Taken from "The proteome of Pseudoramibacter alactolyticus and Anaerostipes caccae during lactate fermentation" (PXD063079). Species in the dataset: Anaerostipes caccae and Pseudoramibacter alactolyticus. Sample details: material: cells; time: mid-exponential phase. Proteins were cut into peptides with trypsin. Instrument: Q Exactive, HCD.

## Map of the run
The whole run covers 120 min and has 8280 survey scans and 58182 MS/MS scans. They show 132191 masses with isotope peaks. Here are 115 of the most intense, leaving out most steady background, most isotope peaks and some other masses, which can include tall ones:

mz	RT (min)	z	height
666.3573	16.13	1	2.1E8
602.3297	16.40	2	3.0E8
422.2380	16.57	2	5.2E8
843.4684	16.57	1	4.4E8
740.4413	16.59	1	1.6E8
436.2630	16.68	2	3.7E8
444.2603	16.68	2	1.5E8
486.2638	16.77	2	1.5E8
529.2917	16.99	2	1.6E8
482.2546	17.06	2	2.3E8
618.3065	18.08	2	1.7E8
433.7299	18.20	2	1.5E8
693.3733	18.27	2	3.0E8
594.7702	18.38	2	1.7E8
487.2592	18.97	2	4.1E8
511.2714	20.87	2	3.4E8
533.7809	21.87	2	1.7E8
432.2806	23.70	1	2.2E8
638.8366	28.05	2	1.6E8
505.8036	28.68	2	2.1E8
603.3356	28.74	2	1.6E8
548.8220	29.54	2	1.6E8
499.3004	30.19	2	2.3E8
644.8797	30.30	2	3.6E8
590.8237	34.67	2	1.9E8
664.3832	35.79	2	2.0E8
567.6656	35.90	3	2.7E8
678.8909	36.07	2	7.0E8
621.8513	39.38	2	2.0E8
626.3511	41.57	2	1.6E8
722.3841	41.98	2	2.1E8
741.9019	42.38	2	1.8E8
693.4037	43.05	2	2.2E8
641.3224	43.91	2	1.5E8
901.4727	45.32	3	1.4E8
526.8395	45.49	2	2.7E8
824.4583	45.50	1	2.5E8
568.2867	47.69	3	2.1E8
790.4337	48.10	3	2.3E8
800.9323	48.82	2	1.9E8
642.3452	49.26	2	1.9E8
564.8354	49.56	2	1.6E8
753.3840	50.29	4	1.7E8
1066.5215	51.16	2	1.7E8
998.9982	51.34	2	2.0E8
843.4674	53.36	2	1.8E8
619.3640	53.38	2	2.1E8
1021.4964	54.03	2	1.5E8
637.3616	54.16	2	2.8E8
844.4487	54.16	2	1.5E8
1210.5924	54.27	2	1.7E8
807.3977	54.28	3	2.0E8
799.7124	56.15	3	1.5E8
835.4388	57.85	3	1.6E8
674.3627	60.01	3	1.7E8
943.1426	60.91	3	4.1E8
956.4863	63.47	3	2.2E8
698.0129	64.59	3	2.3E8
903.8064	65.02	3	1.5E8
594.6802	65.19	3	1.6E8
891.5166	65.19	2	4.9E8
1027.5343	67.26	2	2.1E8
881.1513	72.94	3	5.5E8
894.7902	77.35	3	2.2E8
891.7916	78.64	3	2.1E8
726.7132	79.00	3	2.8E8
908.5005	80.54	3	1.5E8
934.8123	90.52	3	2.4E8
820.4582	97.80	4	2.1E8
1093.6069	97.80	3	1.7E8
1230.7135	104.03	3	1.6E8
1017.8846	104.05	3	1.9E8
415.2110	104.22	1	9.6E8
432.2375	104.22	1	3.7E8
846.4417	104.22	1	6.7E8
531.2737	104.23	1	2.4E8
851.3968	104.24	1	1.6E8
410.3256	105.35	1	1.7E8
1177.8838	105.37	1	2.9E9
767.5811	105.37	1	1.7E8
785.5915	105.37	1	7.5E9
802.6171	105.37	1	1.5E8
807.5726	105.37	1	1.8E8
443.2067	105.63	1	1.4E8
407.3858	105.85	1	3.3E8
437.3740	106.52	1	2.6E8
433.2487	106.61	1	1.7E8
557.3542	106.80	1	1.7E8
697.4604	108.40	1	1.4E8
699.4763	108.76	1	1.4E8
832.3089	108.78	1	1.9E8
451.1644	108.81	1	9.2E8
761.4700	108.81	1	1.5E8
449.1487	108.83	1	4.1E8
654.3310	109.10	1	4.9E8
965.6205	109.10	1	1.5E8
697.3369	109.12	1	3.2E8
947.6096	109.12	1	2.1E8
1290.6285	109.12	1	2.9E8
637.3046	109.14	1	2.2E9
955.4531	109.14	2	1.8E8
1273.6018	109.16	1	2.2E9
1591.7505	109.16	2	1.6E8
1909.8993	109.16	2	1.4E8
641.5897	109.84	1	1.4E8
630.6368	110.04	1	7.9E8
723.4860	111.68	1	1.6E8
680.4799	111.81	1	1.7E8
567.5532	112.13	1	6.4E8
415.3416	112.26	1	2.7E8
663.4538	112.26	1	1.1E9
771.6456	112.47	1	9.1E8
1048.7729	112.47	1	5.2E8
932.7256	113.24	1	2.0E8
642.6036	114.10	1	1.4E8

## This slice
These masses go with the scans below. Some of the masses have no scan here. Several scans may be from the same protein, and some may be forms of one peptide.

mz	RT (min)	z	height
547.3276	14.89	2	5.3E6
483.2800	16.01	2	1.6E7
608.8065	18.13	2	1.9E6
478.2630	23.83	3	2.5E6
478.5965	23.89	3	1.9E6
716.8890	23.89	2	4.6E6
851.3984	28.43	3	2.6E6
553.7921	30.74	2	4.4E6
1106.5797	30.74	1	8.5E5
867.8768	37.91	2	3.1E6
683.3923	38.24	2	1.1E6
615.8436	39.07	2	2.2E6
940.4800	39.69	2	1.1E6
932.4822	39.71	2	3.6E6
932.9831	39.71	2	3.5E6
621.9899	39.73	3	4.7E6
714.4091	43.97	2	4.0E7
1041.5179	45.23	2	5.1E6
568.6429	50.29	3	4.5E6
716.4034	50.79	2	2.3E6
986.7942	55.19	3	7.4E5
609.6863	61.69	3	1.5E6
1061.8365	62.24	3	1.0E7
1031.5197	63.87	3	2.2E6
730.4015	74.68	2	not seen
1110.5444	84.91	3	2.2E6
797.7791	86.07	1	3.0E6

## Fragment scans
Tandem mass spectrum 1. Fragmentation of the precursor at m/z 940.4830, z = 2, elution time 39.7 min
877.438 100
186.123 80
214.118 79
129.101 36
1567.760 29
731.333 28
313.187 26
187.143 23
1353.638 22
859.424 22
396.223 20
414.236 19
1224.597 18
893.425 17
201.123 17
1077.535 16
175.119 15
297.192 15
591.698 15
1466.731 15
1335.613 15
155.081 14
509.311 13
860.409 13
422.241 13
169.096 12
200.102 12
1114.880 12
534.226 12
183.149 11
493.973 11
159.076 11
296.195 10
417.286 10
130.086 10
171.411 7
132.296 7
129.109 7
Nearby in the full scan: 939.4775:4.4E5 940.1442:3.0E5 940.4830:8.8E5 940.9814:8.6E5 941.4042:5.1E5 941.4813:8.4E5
ID: NVVTLEM(+15.99)SIPKDDFQK (prob. 90%)
Peak annotations: 422.241 is y3; 877.438 is y7; 1224.597 is y10; 1353.638 is y11; 1466.731 is y12; 1567.760 is y13; 214.118 is b2; 313.187 is b3; 414.236 is b4; 129.101 is y1-H2O; 130.086 is y1-NH3; 859.424 is y7-H2O; 860.409 is y7-NH3; 1335.613 is y11-H2O; 396.223 is b4-H2O; 509.311 is b5-H2O; 186.123 is a2; 201.123 is internal VT; 731.333 is internal PKDDFQ

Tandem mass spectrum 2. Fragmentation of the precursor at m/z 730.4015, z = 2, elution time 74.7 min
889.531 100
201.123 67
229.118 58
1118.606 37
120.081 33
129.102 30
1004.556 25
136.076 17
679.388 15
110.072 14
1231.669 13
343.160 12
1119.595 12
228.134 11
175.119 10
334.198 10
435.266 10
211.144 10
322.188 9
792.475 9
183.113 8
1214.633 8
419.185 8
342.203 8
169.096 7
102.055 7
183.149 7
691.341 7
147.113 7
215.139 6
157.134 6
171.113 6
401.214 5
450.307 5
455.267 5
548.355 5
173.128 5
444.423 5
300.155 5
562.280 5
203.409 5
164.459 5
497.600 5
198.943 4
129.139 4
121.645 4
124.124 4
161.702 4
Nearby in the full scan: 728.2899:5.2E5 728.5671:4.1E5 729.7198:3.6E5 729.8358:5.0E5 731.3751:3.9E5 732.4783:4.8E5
ID: DLLNDPIMILFR (prob. 99%)
Peak annotations: 175.119 is y1; 322.188 is y2; 435.266 is y3; 548.355 is y4; 679.388 is y5; 792.475 is y6; 889.531 is y7; 1004.556 is y8; 1118.606 is y9; 1231.669 is y10; 229.118 is b2; 342.203 is b3; 201.123 is a2; 183.149 is internal PI-CO; 211.144 is internal PI; 228.134 is internal LN; 343.160 is internal LND; 455.267 is internal PIMI; 120.081 is imm. F

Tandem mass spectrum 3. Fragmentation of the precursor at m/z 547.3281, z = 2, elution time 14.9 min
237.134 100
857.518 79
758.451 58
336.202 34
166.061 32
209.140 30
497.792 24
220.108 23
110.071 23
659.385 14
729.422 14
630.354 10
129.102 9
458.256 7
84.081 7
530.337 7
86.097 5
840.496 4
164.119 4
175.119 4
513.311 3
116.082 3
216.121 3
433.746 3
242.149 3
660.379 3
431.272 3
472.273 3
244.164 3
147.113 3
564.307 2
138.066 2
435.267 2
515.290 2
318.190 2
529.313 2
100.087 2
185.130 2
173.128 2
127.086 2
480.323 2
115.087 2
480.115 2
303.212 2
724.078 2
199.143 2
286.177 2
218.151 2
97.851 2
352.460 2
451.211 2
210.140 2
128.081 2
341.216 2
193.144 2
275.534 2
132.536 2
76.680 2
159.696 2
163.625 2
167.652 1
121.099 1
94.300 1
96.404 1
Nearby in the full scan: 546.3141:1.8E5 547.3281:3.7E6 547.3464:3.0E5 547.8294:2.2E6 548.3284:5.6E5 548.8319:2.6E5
ID: VHVVEVQRK (prob. 99%)
Peak annotations: 147.113 is y1; 303.212 is y2; 431.272 is y3; 530.337 is y4; 659.385 is y5; 758.451 is y6; 857.518 is y7; 497.792 is y8++; 237.134 is b2; 336.202 is b3; 435.267 is b4; 564.307 is b5; 129.102 is y1-H2O; 513.311 is y4-NH3; 840.496 is y7-NH3; 318.190 is b3-H2O; 209.140 is a2; 199.143 is internal VV; 84.081 is imm. K-NH3; 110.071 is imm. H

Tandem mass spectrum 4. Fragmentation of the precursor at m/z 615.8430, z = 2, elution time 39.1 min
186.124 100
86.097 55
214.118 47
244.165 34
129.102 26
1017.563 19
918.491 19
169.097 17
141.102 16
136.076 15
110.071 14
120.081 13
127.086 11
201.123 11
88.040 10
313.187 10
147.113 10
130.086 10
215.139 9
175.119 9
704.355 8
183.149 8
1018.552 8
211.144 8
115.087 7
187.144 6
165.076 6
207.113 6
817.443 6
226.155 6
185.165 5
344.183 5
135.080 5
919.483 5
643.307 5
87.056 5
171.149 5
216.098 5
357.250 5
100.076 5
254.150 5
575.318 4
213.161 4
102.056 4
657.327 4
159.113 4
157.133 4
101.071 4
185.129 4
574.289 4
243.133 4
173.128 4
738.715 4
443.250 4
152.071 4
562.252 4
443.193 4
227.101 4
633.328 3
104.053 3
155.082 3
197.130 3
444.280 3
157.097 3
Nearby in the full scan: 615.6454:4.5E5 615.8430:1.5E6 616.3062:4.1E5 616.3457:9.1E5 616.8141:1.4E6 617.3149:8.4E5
Relative to scan 1, this peptide measures about 649.28 Da lighter. Recurring here: that scan's b2 and b3. Moved by the same mass: scan 1's y10 to 575.318 (y5 here), y11 to 704.355 (y6 here), y12 to 817.443 (y7 here), y13 to 918.491 (y8 here).
ID: NVVTLEMSIPK (prob. 99%)
Peak annotations: 147.113 is y1; 244.165 is y2; 357.250 is y3; 444.280 is y4; 575.318 is y5; 704.355 is y6; 817.443 is y7; 918.491 is y8; 1017.563 is y9; 214.118 is b2; 313.187 is b3; 129.102 is y1-H2O; 130.086 is y1-NH3; 226.155 is y2-H2O; 87.056 is a1; 186.124 is a2; 173.128 is internal VT-CO; 183.149 is internal IP-CO; 187.144 is internal TL-CO; 197.130 is internal TL-H2O; 201.123 is internal VT; 211.144 is internal IP; 215.139 is internal TL; 243.133 is internal LE; 344.183 is internal TLE; 443.250 is internal VTLE; 86.097 is imm. L/I; 102.056 is imm. E; 104.053 is imm. M

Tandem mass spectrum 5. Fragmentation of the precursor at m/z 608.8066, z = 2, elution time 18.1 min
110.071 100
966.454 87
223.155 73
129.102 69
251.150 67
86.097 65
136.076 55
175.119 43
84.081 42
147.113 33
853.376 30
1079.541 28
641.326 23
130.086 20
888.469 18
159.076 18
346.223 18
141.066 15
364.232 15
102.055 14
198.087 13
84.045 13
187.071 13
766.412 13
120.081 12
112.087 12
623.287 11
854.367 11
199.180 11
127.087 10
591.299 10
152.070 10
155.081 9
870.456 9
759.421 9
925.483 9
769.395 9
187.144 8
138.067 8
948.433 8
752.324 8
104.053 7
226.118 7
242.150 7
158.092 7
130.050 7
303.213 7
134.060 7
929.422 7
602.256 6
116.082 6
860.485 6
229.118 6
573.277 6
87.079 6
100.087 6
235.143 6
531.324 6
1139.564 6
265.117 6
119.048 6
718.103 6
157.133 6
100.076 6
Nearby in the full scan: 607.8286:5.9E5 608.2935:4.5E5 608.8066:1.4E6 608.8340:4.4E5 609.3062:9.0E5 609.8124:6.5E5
ID: HLITETMSER (prob. 99%)
Peak annotations: 175.119 is y1; 623.287 is y5; 752.324 is y6; 853.376 is y7; 966.454 is y8; 1079.541 is y9; 251.150 is b2; 364.232 is b3; 158.092 is y1-NH3; 346.223 is b3-H2O; 223.155 is a2; 84.045 is imm. E-H2O; 86.097 is imm. L/I; 102.055 is imm. E; 104.053 is imm. M; 110.071 is imm. H; 112.087 is imm. R-NH3

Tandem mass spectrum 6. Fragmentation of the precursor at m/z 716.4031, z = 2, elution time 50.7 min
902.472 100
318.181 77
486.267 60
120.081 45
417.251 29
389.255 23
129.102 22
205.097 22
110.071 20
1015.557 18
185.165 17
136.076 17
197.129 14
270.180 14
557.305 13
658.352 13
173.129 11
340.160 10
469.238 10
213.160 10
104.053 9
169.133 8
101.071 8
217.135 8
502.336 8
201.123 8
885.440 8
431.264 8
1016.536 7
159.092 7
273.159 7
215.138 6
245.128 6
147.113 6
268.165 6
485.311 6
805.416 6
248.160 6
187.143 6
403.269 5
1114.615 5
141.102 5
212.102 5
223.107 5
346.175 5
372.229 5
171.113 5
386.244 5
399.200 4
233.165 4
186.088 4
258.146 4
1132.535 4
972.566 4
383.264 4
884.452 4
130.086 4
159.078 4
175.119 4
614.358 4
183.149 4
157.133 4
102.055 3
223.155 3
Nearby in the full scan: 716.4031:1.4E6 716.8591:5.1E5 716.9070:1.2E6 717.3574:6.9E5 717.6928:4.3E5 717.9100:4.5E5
ID: FGLVIPFTAPNQK (prob. 99%)
Peak annotations: 147.113 is y1; 486.267 is y4; 557.305 is y5; 658.352 is y6; 805.416 is y7; 902.472 is y8; 1015.557 is y9; 1114.615 is y10; 614.358 is y11++; 205.097 is b2; 318.181 is b3; 417.251 is b4; 129.102 is y1-H2O; 130.086 is y1-NH3; 258.146 is y2-NH3; 469.238 is y4-NH3; 885.440 is y8-NH3; 389.255 is a4; 171.113 is internal GL; 185.165 is internal LV-CO; 212.102 is internal PN; 213.160 is internal LV; 217.135 is internal PF-CO; 245.128 is internal PF; 270.180 is internal GLV; 340.160 is internal PNQ; 346.175 is internal PFT; 383.264 is internal GLVI; 101.071 is imm. Q; 120.081 is imm. F

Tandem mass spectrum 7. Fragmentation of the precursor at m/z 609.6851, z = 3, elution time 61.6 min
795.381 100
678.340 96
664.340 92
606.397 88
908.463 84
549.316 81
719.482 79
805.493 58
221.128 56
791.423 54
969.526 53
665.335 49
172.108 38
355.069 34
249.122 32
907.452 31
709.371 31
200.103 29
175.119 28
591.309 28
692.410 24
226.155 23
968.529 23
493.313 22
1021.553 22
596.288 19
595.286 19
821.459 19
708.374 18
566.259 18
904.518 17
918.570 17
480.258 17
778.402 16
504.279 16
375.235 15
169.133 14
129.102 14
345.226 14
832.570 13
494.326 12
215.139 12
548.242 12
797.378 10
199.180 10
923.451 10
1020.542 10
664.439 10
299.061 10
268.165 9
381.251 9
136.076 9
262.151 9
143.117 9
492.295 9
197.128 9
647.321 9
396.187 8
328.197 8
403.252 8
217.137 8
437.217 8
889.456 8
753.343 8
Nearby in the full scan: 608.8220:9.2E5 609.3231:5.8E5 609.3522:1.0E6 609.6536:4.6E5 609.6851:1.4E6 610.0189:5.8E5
ID: no reliable match

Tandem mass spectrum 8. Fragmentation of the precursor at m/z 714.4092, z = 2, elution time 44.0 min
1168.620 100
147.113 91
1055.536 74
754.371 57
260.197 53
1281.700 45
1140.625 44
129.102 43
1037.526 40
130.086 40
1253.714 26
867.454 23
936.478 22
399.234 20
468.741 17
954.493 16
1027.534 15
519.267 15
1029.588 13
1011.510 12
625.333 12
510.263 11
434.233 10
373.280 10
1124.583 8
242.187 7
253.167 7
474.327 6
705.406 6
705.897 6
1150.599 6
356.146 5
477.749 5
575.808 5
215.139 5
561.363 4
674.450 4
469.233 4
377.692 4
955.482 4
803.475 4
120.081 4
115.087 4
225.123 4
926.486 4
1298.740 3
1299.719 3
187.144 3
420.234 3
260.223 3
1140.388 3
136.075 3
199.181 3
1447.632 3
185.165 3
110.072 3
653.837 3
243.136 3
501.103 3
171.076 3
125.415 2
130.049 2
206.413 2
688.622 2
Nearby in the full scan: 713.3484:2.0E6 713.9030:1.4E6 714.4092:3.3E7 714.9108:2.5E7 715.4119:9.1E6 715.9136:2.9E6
ID: unknown

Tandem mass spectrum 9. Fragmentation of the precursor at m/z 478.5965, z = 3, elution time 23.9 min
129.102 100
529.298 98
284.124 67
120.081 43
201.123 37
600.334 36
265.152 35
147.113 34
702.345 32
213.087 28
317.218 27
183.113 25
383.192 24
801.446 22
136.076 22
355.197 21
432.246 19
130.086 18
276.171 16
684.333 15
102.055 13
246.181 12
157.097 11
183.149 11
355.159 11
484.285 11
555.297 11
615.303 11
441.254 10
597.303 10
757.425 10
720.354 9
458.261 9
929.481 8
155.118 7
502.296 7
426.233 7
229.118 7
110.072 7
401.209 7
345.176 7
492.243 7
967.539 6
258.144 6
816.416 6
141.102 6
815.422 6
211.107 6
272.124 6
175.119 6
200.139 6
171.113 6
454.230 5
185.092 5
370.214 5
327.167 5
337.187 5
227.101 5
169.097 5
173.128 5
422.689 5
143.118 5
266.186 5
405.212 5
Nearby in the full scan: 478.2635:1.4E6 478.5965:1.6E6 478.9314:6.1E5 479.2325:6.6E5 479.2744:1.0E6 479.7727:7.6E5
ID: EVFKESIAPDAVK at M+1 (prob. 99%)
Peak annotations: 147.113 is y1; 246.181 is y2; 317.218 is y3; 432.246 is y4; 529.298 is y5; 265.152 is y5++; 600.334 is y6; 229.118 is b2; 720.354 is b6; 129.102 is y1-H2O; 130.086 is y1-NH3; 211.107 is b2-H2O; 702.345 is b6-H2O; 815.422 is b7-H2O; 816.416 is b7-NH3; 102.055 is a1; 201.123 is a2; 141.102 is internal AP-CO; 143.118 is internal AV-CO; 169.097 is internal AP; 171.113 is internal AV; 185.092 is internal PD-CO; 213.087 is internal PD; 258.144 is internal KE; 276.171 is internal FK; 284.124 is internal APD; 327.167 is internal KES-H2O; 345.176 is internal KES; 355.159 is internal APDA; 383.192 is internal PDAV; 405.212 is internal FKE; 458.261 is internal KESI; 492.243 is internal FKES; 120.081 is imm. F

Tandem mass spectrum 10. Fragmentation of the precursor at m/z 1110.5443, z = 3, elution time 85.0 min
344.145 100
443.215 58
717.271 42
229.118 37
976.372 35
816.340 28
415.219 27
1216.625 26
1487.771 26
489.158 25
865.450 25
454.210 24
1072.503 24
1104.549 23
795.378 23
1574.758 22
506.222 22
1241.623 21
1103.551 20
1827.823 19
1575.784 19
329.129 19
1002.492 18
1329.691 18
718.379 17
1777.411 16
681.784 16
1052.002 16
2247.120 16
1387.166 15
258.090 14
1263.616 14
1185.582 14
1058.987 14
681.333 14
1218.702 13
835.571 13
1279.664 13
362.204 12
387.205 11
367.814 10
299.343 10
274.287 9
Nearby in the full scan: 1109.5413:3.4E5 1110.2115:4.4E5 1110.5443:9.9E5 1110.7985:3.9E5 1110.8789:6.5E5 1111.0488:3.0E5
ID: DIDVIFTAVNHYIHDYGLGIFENNIC(+57.02)FK at M+2 (prob. 50%); else DIDVIFTAVN(+0.98)HYIHDYGLGIFENNIC(+57.02)FK at M+1 (prob. 40%)
The extra dalton could be deamidation or an isotope peak.
Peak annotations under the best match: 454.210 is y3; 681.333 is y5; 795.378 is y6; 1574.758 is y13; 1052.002 is y17++; 229.118 is b2; 344.145 is b3; 443.215 is b4; 415.219 is a4; 362.204 is internal IFT

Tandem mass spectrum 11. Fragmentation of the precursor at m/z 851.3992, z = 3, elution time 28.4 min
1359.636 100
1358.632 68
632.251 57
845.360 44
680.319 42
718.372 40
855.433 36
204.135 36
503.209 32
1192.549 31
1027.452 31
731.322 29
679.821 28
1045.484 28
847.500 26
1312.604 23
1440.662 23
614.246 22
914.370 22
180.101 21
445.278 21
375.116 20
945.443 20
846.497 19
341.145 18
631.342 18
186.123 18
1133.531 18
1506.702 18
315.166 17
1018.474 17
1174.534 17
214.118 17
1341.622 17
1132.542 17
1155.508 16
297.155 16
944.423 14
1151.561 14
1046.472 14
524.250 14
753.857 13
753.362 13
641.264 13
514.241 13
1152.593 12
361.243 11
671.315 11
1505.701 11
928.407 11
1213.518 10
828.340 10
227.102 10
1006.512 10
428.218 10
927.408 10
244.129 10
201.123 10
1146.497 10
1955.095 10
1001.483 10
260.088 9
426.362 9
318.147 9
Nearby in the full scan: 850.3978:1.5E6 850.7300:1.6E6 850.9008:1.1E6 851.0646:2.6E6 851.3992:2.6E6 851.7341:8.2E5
ID: SGDDKEVNVTFPENYHSADLQGK at M+2 (prob. 99%)
Peak annotations: 204.135 is y2; 445.278 is y4; 631.342 is y6; 718.372 is y7; 855.433 is y8; 428.218 is y8++; 1132.542 is y10; 1358.632 is y12; 679.821 is y12++; 1505.701 is y13; 753.362 is y13++; 260.088 is b3; 375.116 is b4; 503.209 is b5; 632.251 is b6; 731.322 is b7; 845.360 is b8; 944.423 is b9; 1045.484 is b10; 1192.549 is b11; 186.123 is y2-H2O; 315.166 is y3-NH3; 1341.622 is y12-NH3; 671.315 is y12-NH3++; 614.246 is b6-H2O; 828.340 is b8-NH3; 927.408 is b9-NH3; 514.241 is b10-H2O++; 1174.534 is b11-H2O; 201.123 is internal VT; 214.118 is internal VN; 227.102 is internal PE; 244.129 is internal DK; 341.145 is internal PEN; 641.264 is internal PENYH; 680.319 is y12++ isotope; 753.857 is y13++ isotope; 928.407 is b9-NH3 isotope; 1359.636 is y12 isotope; 1506.702 is y13 isotope

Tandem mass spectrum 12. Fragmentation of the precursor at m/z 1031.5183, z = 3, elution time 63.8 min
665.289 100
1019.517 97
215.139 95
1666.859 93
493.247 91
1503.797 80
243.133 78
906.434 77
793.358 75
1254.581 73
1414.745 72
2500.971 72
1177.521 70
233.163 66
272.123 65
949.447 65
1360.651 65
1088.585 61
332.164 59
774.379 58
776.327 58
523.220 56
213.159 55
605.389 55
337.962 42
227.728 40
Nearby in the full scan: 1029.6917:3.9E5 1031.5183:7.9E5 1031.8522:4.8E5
ID: ELIQNTQSFIDHYTGLNVLLQGDMGTGK (prob. 90%)
Peak annotations: 493.247 is y5; 665.289 is y7; 793.358 is y8; 906.434 is y9; 1019.517 is y10; 1503.797 is y15; 1666.859 is y16; 243.133 is b2; 776.327 is y8-NH3; 1360.651 is y25-NH3++; 215.139 is a2; 213.159 is internal VL

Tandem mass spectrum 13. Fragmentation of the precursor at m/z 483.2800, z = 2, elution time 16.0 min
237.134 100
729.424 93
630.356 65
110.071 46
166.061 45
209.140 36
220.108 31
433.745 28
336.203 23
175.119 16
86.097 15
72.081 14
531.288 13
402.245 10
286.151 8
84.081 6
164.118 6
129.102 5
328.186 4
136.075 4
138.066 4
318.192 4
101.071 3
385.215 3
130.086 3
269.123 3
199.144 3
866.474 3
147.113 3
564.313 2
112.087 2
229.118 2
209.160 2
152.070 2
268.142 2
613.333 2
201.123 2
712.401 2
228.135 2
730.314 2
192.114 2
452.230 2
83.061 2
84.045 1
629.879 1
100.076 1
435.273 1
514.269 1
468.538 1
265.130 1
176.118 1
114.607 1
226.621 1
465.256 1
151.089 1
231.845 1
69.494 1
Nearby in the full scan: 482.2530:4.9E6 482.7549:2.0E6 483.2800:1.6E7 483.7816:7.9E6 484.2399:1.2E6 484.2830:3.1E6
Against scan 3, the neutral mass is about 128.10 Da lighter. Recurring here: scan 3's b2, b3, b4 and b5. Shifted by that mass: scan 3's y2 to 175.119 (y1 here), y4 to 402.245 (y3 here), y5 to 531.288 (y4 here), y6 to 630.356 (y5 here), y7 to 729.424 (y6 here).
ID: VHVVEVQR (prob. 99%)
Peak annotations: 175.119 is y1; 402.245 is y3; 531.288 is y4; 630.356 is y5; 729.424 is y6; 433.745 is y7++; 237.134 is b2; 336.203 is b3; 435.273 is b4; 564.313 is b5; 286.151 is y2-NH3; 385.215 is y3-NH3; 613.333 is y5-NH3; 712.401 is y6-NH3; 318.192 is b3-H2O; 209.140 is a2; 199.144 is internal VV; 201.123 is internal VE-CO; 228.135 is internal VQ; 229.118 is internal VE; 328.186 is internal VVE; 72.081 is imm. V; 84.045 is imm. E-H2O; 101.071 is imm. Q; 110.071 is imm. H; 112.087 is imm. R-NH3

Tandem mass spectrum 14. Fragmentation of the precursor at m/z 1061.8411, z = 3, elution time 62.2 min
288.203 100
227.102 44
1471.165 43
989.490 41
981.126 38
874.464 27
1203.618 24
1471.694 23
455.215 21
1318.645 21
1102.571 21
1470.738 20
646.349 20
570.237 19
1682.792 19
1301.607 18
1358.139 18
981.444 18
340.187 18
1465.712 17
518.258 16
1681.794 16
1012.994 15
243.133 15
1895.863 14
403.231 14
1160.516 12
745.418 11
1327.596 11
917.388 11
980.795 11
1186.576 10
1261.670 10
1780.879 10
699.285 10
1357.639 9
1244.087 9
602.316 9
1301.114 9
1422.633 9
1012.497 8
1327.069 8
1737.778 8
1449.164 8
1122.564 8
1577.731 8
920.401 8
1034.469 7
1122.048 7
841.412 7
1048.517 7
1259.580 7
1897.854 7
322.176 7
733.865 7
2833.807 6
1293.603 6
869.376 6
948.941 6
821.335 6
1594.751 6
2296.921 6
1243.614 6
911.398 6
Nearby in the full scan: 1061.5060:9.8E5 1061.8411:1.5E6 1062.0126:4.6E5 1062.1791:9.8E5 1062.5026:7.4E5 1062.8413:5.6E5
ID: ELPELDDEFAKDVSEFDTLDEVKDDLR at M+1 (prob. 99%)
Peak annotations: 288.203 is y2; 403.231 is y3; 518.258 is y4; 646.349 is y5; 745.418 is y6; 874.464 is y7; 989.490 is y8; 1102.571 is y9; 1203.618 is y10; 602.316 is y10++; 1318.645 is y11; 1465.712 is y12; 1594.751 is y13; 1681.794 is y14; 841.412 is y14++; 1780.879 is y15; 1895.863 is y16; 1012.497 is y17++; 1301.114 is y22++; 1357.639 is y23++; 980.795 is y25+++; 243.133 is b2; 340.187 is b3; 1186.576 is y10-NH3; 1301.607 is y11-NH3; 1577.731 is y13-NH3; 322.176 is b3-H2O; 981.444 is b17-H2O++; 227.102 is internal PE; 455.215 is internal PELD; 570.237 is internal PELDD; 699.285 is internal PELDDE; 981.126 is y25+++ isotope; 1012.994 is y17++ isotope; 1358.139 is y23++ isotope; 1682.792 is y14 isotope

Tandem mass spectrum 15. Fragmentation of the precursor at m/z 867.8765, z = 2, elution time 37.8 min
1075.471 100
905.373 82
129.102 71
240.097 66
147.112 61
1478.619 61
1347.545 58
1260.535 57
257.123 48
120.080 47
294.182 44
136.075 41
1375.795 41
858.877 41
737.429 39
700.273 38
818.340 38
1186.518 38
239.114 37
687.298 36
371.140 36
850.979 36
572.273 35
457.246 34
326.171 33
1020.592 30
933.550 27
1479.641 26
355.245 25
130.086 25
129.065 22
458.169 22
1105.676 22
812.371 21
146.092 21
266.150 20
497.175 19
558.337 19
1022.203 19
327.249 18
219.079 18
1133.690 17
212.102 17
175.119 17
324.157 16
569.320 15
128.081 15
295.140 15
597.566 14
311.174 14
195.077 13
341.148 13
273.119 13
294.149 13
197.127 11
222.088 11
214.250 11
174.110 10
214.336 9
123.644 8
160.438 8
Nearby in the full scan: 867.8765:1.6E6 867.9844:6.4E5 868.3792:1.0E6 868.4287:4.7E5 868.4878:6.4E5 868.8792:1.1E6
ID: QQMSGQGLSMDDYFK (prob. 99%)
Peak annotations: 147.112 is y1; 294.182 is y2; 457.246 is y3; 572.273 is y4; 687.298 is y5; 818.340 is y6; 905.373 is y7; 1075.471 is y9; 1260.535 is y11; 1478.619 is y13; 257.123 is b2; 129.102 is y1-H2O; 130.086 is y1-NH3; 1186.518 is y10-NH3; 239.114 is b2-H2O; 240.097 is b2-NH3; 371.140 is b3-NH3; 458.169 is b4-NH3; 700.273 is b7-NH3; 812.371 is b8-H2O; 858.877 is parent-H2O++; 219.079 is internal MS; 273.119 is internal SGQ; 120.080 is imm. F; 136.075 is imm. Y

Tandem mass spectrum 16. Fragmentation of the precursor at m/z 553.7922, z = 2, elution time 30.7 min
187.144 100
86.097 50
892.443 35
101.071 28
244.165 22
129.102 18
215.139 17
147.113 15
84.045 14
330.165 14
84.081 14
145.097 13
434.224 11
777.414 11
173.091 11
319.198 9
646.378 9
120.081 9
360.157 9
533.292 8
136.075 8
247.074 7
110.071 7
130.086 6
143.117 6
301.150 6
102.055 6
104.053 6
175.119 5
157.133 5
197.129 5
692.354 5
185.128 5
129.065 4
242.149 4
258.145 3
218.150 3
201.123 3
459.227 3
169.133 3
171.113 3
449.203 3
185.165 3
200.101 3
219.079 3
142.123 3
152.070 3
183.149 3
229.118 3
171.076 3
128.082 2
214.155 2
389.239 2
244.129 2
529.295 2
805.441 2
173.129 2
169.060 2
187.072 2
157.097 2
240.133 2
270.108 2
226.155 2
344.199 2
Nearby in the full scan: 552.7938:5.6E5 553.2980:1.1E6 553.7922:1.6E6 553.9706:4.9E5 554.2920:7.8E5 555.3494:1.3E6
ID: TLDMLVDTAK (prob. 99%)
Peak annotations: 147.113 is y1; 218.150 is y2; 319.198 is y3; 434.224 is y4; 533.292 is y5; 646.378 is y6; 777.414 is y7; 892.443 is y8; 215.139 is b2; 330.165 is b3; 129.102 is y1-H2O; 130.086 is y1-NH3; 201.123 is y2-NH3; 258.145 is y5-H2O++; 197.129 is b2-H2O; 187.144 is a2; 145.097 is internal TA-CO; 173.091 is internal TA; 219.079 is internal DM-CO; 229.118 is internal LD; 247.074 is internal DM; 344.199 is internal MLV; 360.157 is internal LDM; 459.227 is internal DMLV; 84.081 is imm. K-NH3; 86.097 is imm. L/I; 104.053 is imm. M

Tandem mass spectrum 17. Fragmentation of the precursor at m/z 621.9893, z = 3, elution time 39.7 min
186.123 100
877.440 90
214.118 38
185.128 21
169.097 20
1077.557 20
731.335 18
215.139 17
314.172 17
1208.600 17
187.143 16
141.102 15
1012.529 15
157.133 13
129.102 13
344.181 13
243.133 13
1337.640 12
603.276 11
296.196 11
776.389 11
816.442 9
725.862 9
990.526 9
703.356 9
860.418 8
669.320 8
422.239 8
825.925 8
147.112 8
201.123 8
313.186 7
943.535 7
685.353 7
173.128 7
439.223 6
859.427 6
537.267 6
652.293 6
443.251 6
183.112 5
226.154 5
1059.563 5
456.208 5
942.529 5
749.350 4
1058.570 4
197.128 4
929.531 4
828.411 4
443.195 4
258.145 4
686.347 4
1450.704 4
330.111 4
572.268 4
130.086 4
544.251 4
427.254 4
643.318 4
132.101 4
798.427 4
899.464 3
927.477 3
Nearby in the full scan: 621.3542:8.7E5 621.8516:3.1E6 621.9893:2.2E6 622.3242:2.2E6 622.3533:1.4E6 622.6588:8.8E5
Relative to scan 1, the neutral mass is about 16.01 Da lighter. Recurring here: scan 1's b2, b3, y3 and y7. Moved by the same mass: scan 1's y10 to 1208.600, y11 to 1337.640.
ID: NVVTLEMSIPKDDFQK (prob. 99%)
Peak annotations: 147.112 is y1; 422.239 is y3; 537.267 is y4; 652.293 is y5; 877.440 is y7; 439.223 is y7++; 990.526 is y8; 1077.557 is y9; 1208.600 is y10; 1337.640 is y11; 669.320 is y11++; 725.862 is y12++; 776.389 is y13++; 825.925 is y14++; 214.118 is b2; 313.186 is b3; 859.427 is b15++; 129.102 is y1-H2O; 130.086 is y1-NH3; 258.145 is y2-NH3; 860.418 is y7-NH3; 186.123 is a2; 173.128 is internal VT-CO; 183.112 is internal VT-H2O; 187.143 is internal TL-CO; 197.128 is internal TL-H2O; 201.123 is internal VT; 215.139 is internal TL; 226.154 is internal PK; 243.133 is internal LE; 344.181 is internal TLE; 443.251 is internal VTLE; 456.208 is internal PKDD; 603.276 is internal PKDDF; 731.335 is internal PKDDFQ
Likely co-fragmented peptide: LAELLDKDNVL [z=2] - 132.101 is y1; 185.128 is b2; 314.172 is b3; 427.254 is b4; 703.356 is y6; 816.442 is y7; 929.531 is y8; 1012.529 is b9; 1058.570 is y9

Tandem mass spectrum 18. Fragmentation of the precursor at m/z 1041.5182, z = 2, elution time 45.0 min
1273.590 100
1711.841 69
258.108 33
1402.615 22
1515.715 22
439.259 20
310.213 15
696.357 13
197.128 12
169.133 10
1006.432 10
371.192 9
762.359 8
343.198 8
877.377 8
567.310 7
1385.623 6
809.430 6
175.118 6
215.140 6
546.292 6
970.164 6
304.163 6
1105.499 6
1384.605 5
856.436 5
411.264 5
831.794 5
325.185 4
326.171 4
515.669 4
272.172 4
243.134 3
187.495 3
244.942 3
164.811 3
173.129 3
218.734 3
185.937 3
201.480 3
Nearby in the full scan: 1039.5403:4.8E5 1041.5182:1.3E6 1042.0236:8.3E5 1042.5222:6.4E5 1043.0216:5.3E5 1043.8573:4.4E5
ID: GAEIPVLEPAVEDTDIEER (prob. 99%)
Peak annotations: 175.118 is y1; 304.163 is y2; 546.292 is y4; 762.359 is y6; 877.377 is y7; 1006.432 is y8; 1105.499 is y9; 1273.590 is y11; 1402.615 is y12; 1515.715 is y13; 1711.841 is y15; 856.436 is y15++; 258.108 is b3; 371.192 is b4; 567.310 is b6; 809.430 is b8; 1384.605 is y12-H2O; 1385.623 is y12-NH3; 343.198 is a4; 169.133 is internal PV-CO; 197.128 is internal PV; 215.140 is internal EI-CO; 243.134 is internal EI; 310.213 is internal IPV

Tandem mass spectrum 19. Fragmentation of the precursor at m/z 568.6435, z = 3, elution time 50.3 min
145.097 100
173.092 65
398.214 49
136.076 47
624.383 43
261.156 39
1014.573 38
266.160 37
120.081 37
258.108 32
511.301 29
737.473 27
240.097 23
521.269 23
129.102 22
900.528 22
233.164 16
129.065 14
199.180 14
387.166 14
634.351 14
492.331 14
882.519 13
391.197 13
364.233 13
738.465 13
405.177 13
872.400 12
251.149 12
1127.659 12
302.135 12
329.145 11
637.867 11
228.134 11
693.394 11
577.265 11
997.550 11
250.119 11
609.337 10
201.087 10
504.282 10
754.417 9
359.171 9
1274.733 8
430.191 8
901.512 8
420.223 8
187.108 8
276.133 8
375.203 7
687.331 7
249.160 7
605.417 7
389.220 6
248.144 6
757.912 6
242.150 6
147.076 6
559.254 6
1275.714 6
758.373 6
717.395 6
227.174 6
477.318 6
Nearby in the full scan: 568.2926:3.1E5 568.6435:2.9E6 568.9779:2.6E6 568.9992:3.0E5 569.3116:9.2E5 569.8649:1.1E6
ID: TAEQFINYLLIHKN (prob. 99%)
Peak annotations: 261.156 is y2; 398.214 is y3; 511.301 is y4; 624.383 is y5; 737.473 is y6; 900.528 is y7; 1014.573 is y8; 1127.659 is y9; 1274.733 is y10; 637.867 is y10++; 173.092 is b2; 302.135 is b3; 430.191 is b4; 577.265 is b5; 997.550 is y8-NH3; 757.912 is y12-NH3++; 559.254 is b5-H2O; 145.097 is a2; 199.180 is internal LL-CO; 201.087 is internal AE; 227.174 is internal LL; 228.134 is internal IN; 240.097 is internal EQ-H2O; 251.149 is internal IH; 258.108 is internal EQ; 266.160 is internal HK; 276.133 is internal QF; 329.145 is internal AEQ; 364.233 is internal LIH; 375.203 is internal FIN; 387.166 is internal EQF-H2O; 389.220 is internal QFI; 391.197 is internal INY; 405.177 is internal EQF; 477.318 is internal LLIH; 492.331 is internal LIHK; 504.282 is internal INYL; 120.081 is imm. F; 136.076 is imm. Y

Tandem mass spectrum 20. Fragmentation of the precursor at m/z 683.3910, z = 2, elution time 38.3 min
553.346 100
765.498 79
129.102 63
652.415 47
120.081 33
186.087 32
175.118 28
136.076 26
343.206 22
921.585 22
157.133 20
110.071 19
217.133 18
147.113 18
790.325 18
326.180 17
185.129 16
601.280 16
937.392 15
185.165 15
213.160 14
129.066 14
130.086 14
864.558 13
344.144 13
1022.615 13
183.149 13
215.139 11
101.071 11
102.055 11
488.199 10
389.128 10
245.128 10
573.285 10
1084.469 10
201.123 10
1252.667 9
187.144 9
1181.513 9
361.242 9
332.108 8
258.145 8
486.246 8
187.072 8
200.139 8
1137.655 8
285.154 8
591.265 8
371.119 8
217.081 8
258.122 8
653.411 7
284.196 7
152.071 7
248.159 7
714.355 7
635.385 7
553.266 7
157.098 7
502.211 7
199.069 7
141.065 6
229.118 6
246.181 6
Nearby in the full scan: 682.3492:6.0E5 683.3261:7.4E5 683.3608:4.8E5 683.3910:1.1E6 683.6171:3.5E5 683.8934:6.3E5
ID: IDDTGVLVPIPAR (prob. 99%)
Peak annotations: 175.118 is y1; 343.206 is y3; 553.346 is y5; 652.415 is y6; 765.498 is y7; 864.558 is y8; 921.585 is y9; 1137.655 is y11; 1252.667 is y12; 229.118 is b2; 344.144 is b3; 502.211 is b5; 601.280 is b6; 714.355 is b7; 326.180 is y3-NH3; 635.385 is y6-NH3; 201.123 is a2; 573.285 is a6; 129.102 is internal GV-CO; 157.098 is internal GV; 185.165 is internal VL-CO; 199.069 is internal DT-H2O; 213.160 is internal VL; 217.081 is internal DT; 258.145 is internal TGV; 332.108 is internal DDT; 389.128 is internal DDTG

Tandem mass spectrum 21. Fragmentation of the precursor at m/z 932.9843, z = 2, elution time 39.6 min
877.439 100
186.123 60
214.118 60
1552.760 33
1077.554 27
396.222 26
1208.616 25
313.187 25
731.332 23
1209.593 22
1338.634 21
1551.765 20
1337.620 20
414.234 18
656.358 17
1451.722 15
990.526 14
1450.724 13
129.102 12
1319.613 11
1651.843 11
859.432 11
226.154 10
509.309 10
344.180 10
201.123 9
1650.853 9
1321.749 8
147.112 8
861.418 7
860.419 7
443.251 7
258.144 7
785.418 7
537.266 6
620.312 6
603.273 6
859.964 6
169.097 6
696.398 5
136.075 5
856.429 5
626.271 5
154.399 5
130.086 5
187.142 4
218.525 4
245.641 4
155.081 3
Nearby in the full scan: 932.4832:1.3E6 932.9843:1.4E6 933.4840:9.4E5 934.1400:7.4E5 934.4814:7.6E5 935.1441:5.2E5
ID: NVVTLEMSIPKDDFQK at M+1 (prob. 99%)
Peak annotations: 147.112 is y1; 537.266 is y4; 877.439 is y7; 990.526 is y8; 1077.554 is y9; 1450.724 is y12; 1551.765 is y13; 1650.853 is y14; 214.118 is b2; 313.187 is b3; 414.234 is b4; 656.358 is b6; 859.432 is b15++; 129.102 is y1-H2O; 130.086 is y1-NH3; 258.144 is y2-NH3; 860.419 is y7-NH3; 1319.613 is y11-H2O; 396.222 is b4-H2O; 509.309 is b5-H2O; 856.429 is b8-H2O; 186.123 is a2; 201.123 is internal VT; 226.154 is internal PK; 344.180 is internal TLE; 443.251 is internal VTLE; 603.273 is internal PKDDF; 731.332 is internal PKDDFQ; 861.418 is y7-NH3 isotope; 1451.722 is y12 isotope; 1552.760 is y13 isotope; 1651.843 is y14 isotope

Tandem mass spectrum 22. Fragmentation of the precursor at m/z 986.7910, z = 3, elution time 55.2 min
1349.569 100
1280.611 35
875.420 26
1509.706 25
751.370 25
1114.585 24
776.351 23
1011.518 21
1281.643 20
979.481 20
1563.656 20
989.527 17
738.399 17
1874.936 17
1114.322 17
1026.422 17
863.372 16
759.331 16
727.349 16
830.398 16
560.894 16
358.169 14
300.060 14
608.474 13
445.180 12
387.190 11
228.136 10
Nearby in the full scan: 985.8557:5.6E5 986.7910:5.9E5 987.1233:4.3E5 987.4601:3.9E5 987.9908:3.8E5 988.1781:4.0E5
ID: TQALEHAVETAEIDVPDMMVEEEVDR at M+2 (prob. 90%)
Peak annotations: 776.351 is y6; 875.420 is y7; 1349.569 is y11; 1563.656 is y13; 751.370 is b7; 979.481 is b9; 1280.611 is b12

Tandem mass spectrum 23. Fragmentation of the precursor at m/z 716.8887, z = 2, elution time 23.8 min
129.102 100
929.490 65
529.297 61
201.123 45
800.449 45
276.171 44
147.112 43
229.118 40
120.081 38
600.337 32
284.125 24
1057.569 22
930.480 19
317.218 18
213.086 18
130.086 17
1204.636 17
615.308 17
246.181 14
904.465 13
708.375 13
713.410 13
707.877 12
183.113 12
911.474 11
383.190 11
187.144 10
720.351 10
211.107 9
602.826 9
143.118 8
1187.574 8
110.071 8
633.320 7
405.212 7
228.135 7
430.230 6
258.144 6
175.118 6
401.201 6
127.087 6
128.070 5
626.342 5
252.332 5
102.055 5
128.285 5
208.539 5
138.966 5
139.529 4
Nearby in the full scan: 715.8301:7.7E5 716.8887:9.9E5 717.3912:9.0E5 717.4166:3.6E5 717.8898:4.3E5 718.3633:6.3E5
ID: EVFKESIAPDAVK (prob. 99%)
Peak annotations: 147.112 is y1; 246.181 is y2; 317.218 is y3; 529.297 is y5; 600.337 is y6; 713.410 is y7; 800.449 is y8; 929.490 is y9; 1057.569 is y10; 1204.636 is y11; 602.826 is y11++; 229.118 is b2; 633.320 is b5; 720.351 is b6; 904.465 is b8; 1187.574 is b11; 129.102 is y1-H2O; 130.086 is y1-NH3; 911.474 is y9-H2O; 211.107 is b2-H2O; 615.308 is b5-H2O; 102.055 is a1; 201.123 is a2; 707.877 is parent-H2O++; 708.375 is parent-NH3++; 213.086 is internal PD; 258.144 is internal KE; 276.171 is internal FK; 284.125 is internal APD; 383.190 is internal PDAV; 401.201 is internal ESIA; 405.212 is internal FKE; 120.081 is imm. F

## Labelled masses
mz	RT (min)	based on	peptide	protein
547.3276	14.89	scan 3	VHVVEVQRK	tig
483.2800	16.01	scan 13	VHVVEVQR	tig
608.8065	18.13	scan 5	HLITETMSER	Uncharacterized protein (E6MET4)
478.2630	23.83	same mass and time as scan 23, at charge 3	EVFKESIAPDAVK	tig
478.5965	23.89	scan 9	EVFKESIAPDAVK at M+1	tig
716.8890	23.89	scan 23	EVFKESIAPDAVK	tig
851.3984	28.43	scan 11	SGDDKEVNVTFPENYHSADLQGK at M+2	tig
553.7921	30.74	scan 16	TLDMLVDTAK	tig
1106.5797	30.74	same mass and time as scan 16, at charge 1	TLDMLVDTAK	tig
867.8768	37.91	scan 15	QQMSGQGLSMDDYFK	tig
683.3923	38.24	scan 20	IDDTGVLVPIPAR	Uncharacterized protein (E6MET4)
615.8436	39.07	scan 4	NVVTLEMSIPK	tig
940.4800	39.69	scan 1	NVVTLEM(+15.99)SIPKDDFQK	tig
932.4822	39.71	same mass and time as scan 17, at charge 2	NVVTLEMSIPKDDFQK	tig
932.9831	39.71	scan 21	NVVTLEMSIPKDDFQK at M+1	tig
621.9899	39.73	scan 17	NVVTLEMSIPKDDFQK	tig
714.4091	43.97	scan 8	not assigned	-
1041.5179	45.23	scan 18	GAEIPVLEPAVEDTDIEER	tig
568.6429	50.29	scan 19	TAEQFINYLLIHKN	Uncharacterized protein (E6MET4)
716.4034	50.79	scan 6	FGLVIPFTAPNQK	Uncharacterized protein (E6MET4)
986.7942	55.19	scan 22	TQALEHAVETAEIDVPDMMVEEEVDR at M+2	tig
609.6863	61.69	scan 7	not assigned	-
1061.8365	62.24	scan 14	ELPELDDEFAKDVSEFDTLDEVKDDLR at M+1	tig
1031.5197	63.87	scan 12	ELIQNTQSFIDHYTGLNVLLQGDMGTGK	Uncharacterized protein (E6MET4)
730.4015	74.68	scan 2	DLLNDPIMILFR	Uncharacterized protein (E6MET4)
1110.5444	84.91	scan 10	DIDVIFTAVNHYIHDYGLGIFENNIC(+57.02)FK at M+2 (uncertain)	Uncharacterized protein (E6MET4)
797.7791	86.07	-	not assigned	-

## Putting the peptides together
- Scans 1, 3, 4, 9, 11, 13, 14, 15, 16, 17, 18, 21, 22 and 23: 11 peptides of Trigger factor (tig, E6MEG9). These scans cover residues 11-26, 123-141, 209-231, 237-272, 289-314, 321-335, 342-354 and 417-426 of its 445 residues.
- Scans 2, 5, 6, 10, 12, 19 and 20: 7 peptides of Uncharacterized protein (HMP0721_0506, E6MET4). These scans cover residues 18-29, 160-200, 217-244, 331-340, 360-372 and 412-425 of its 425 residues.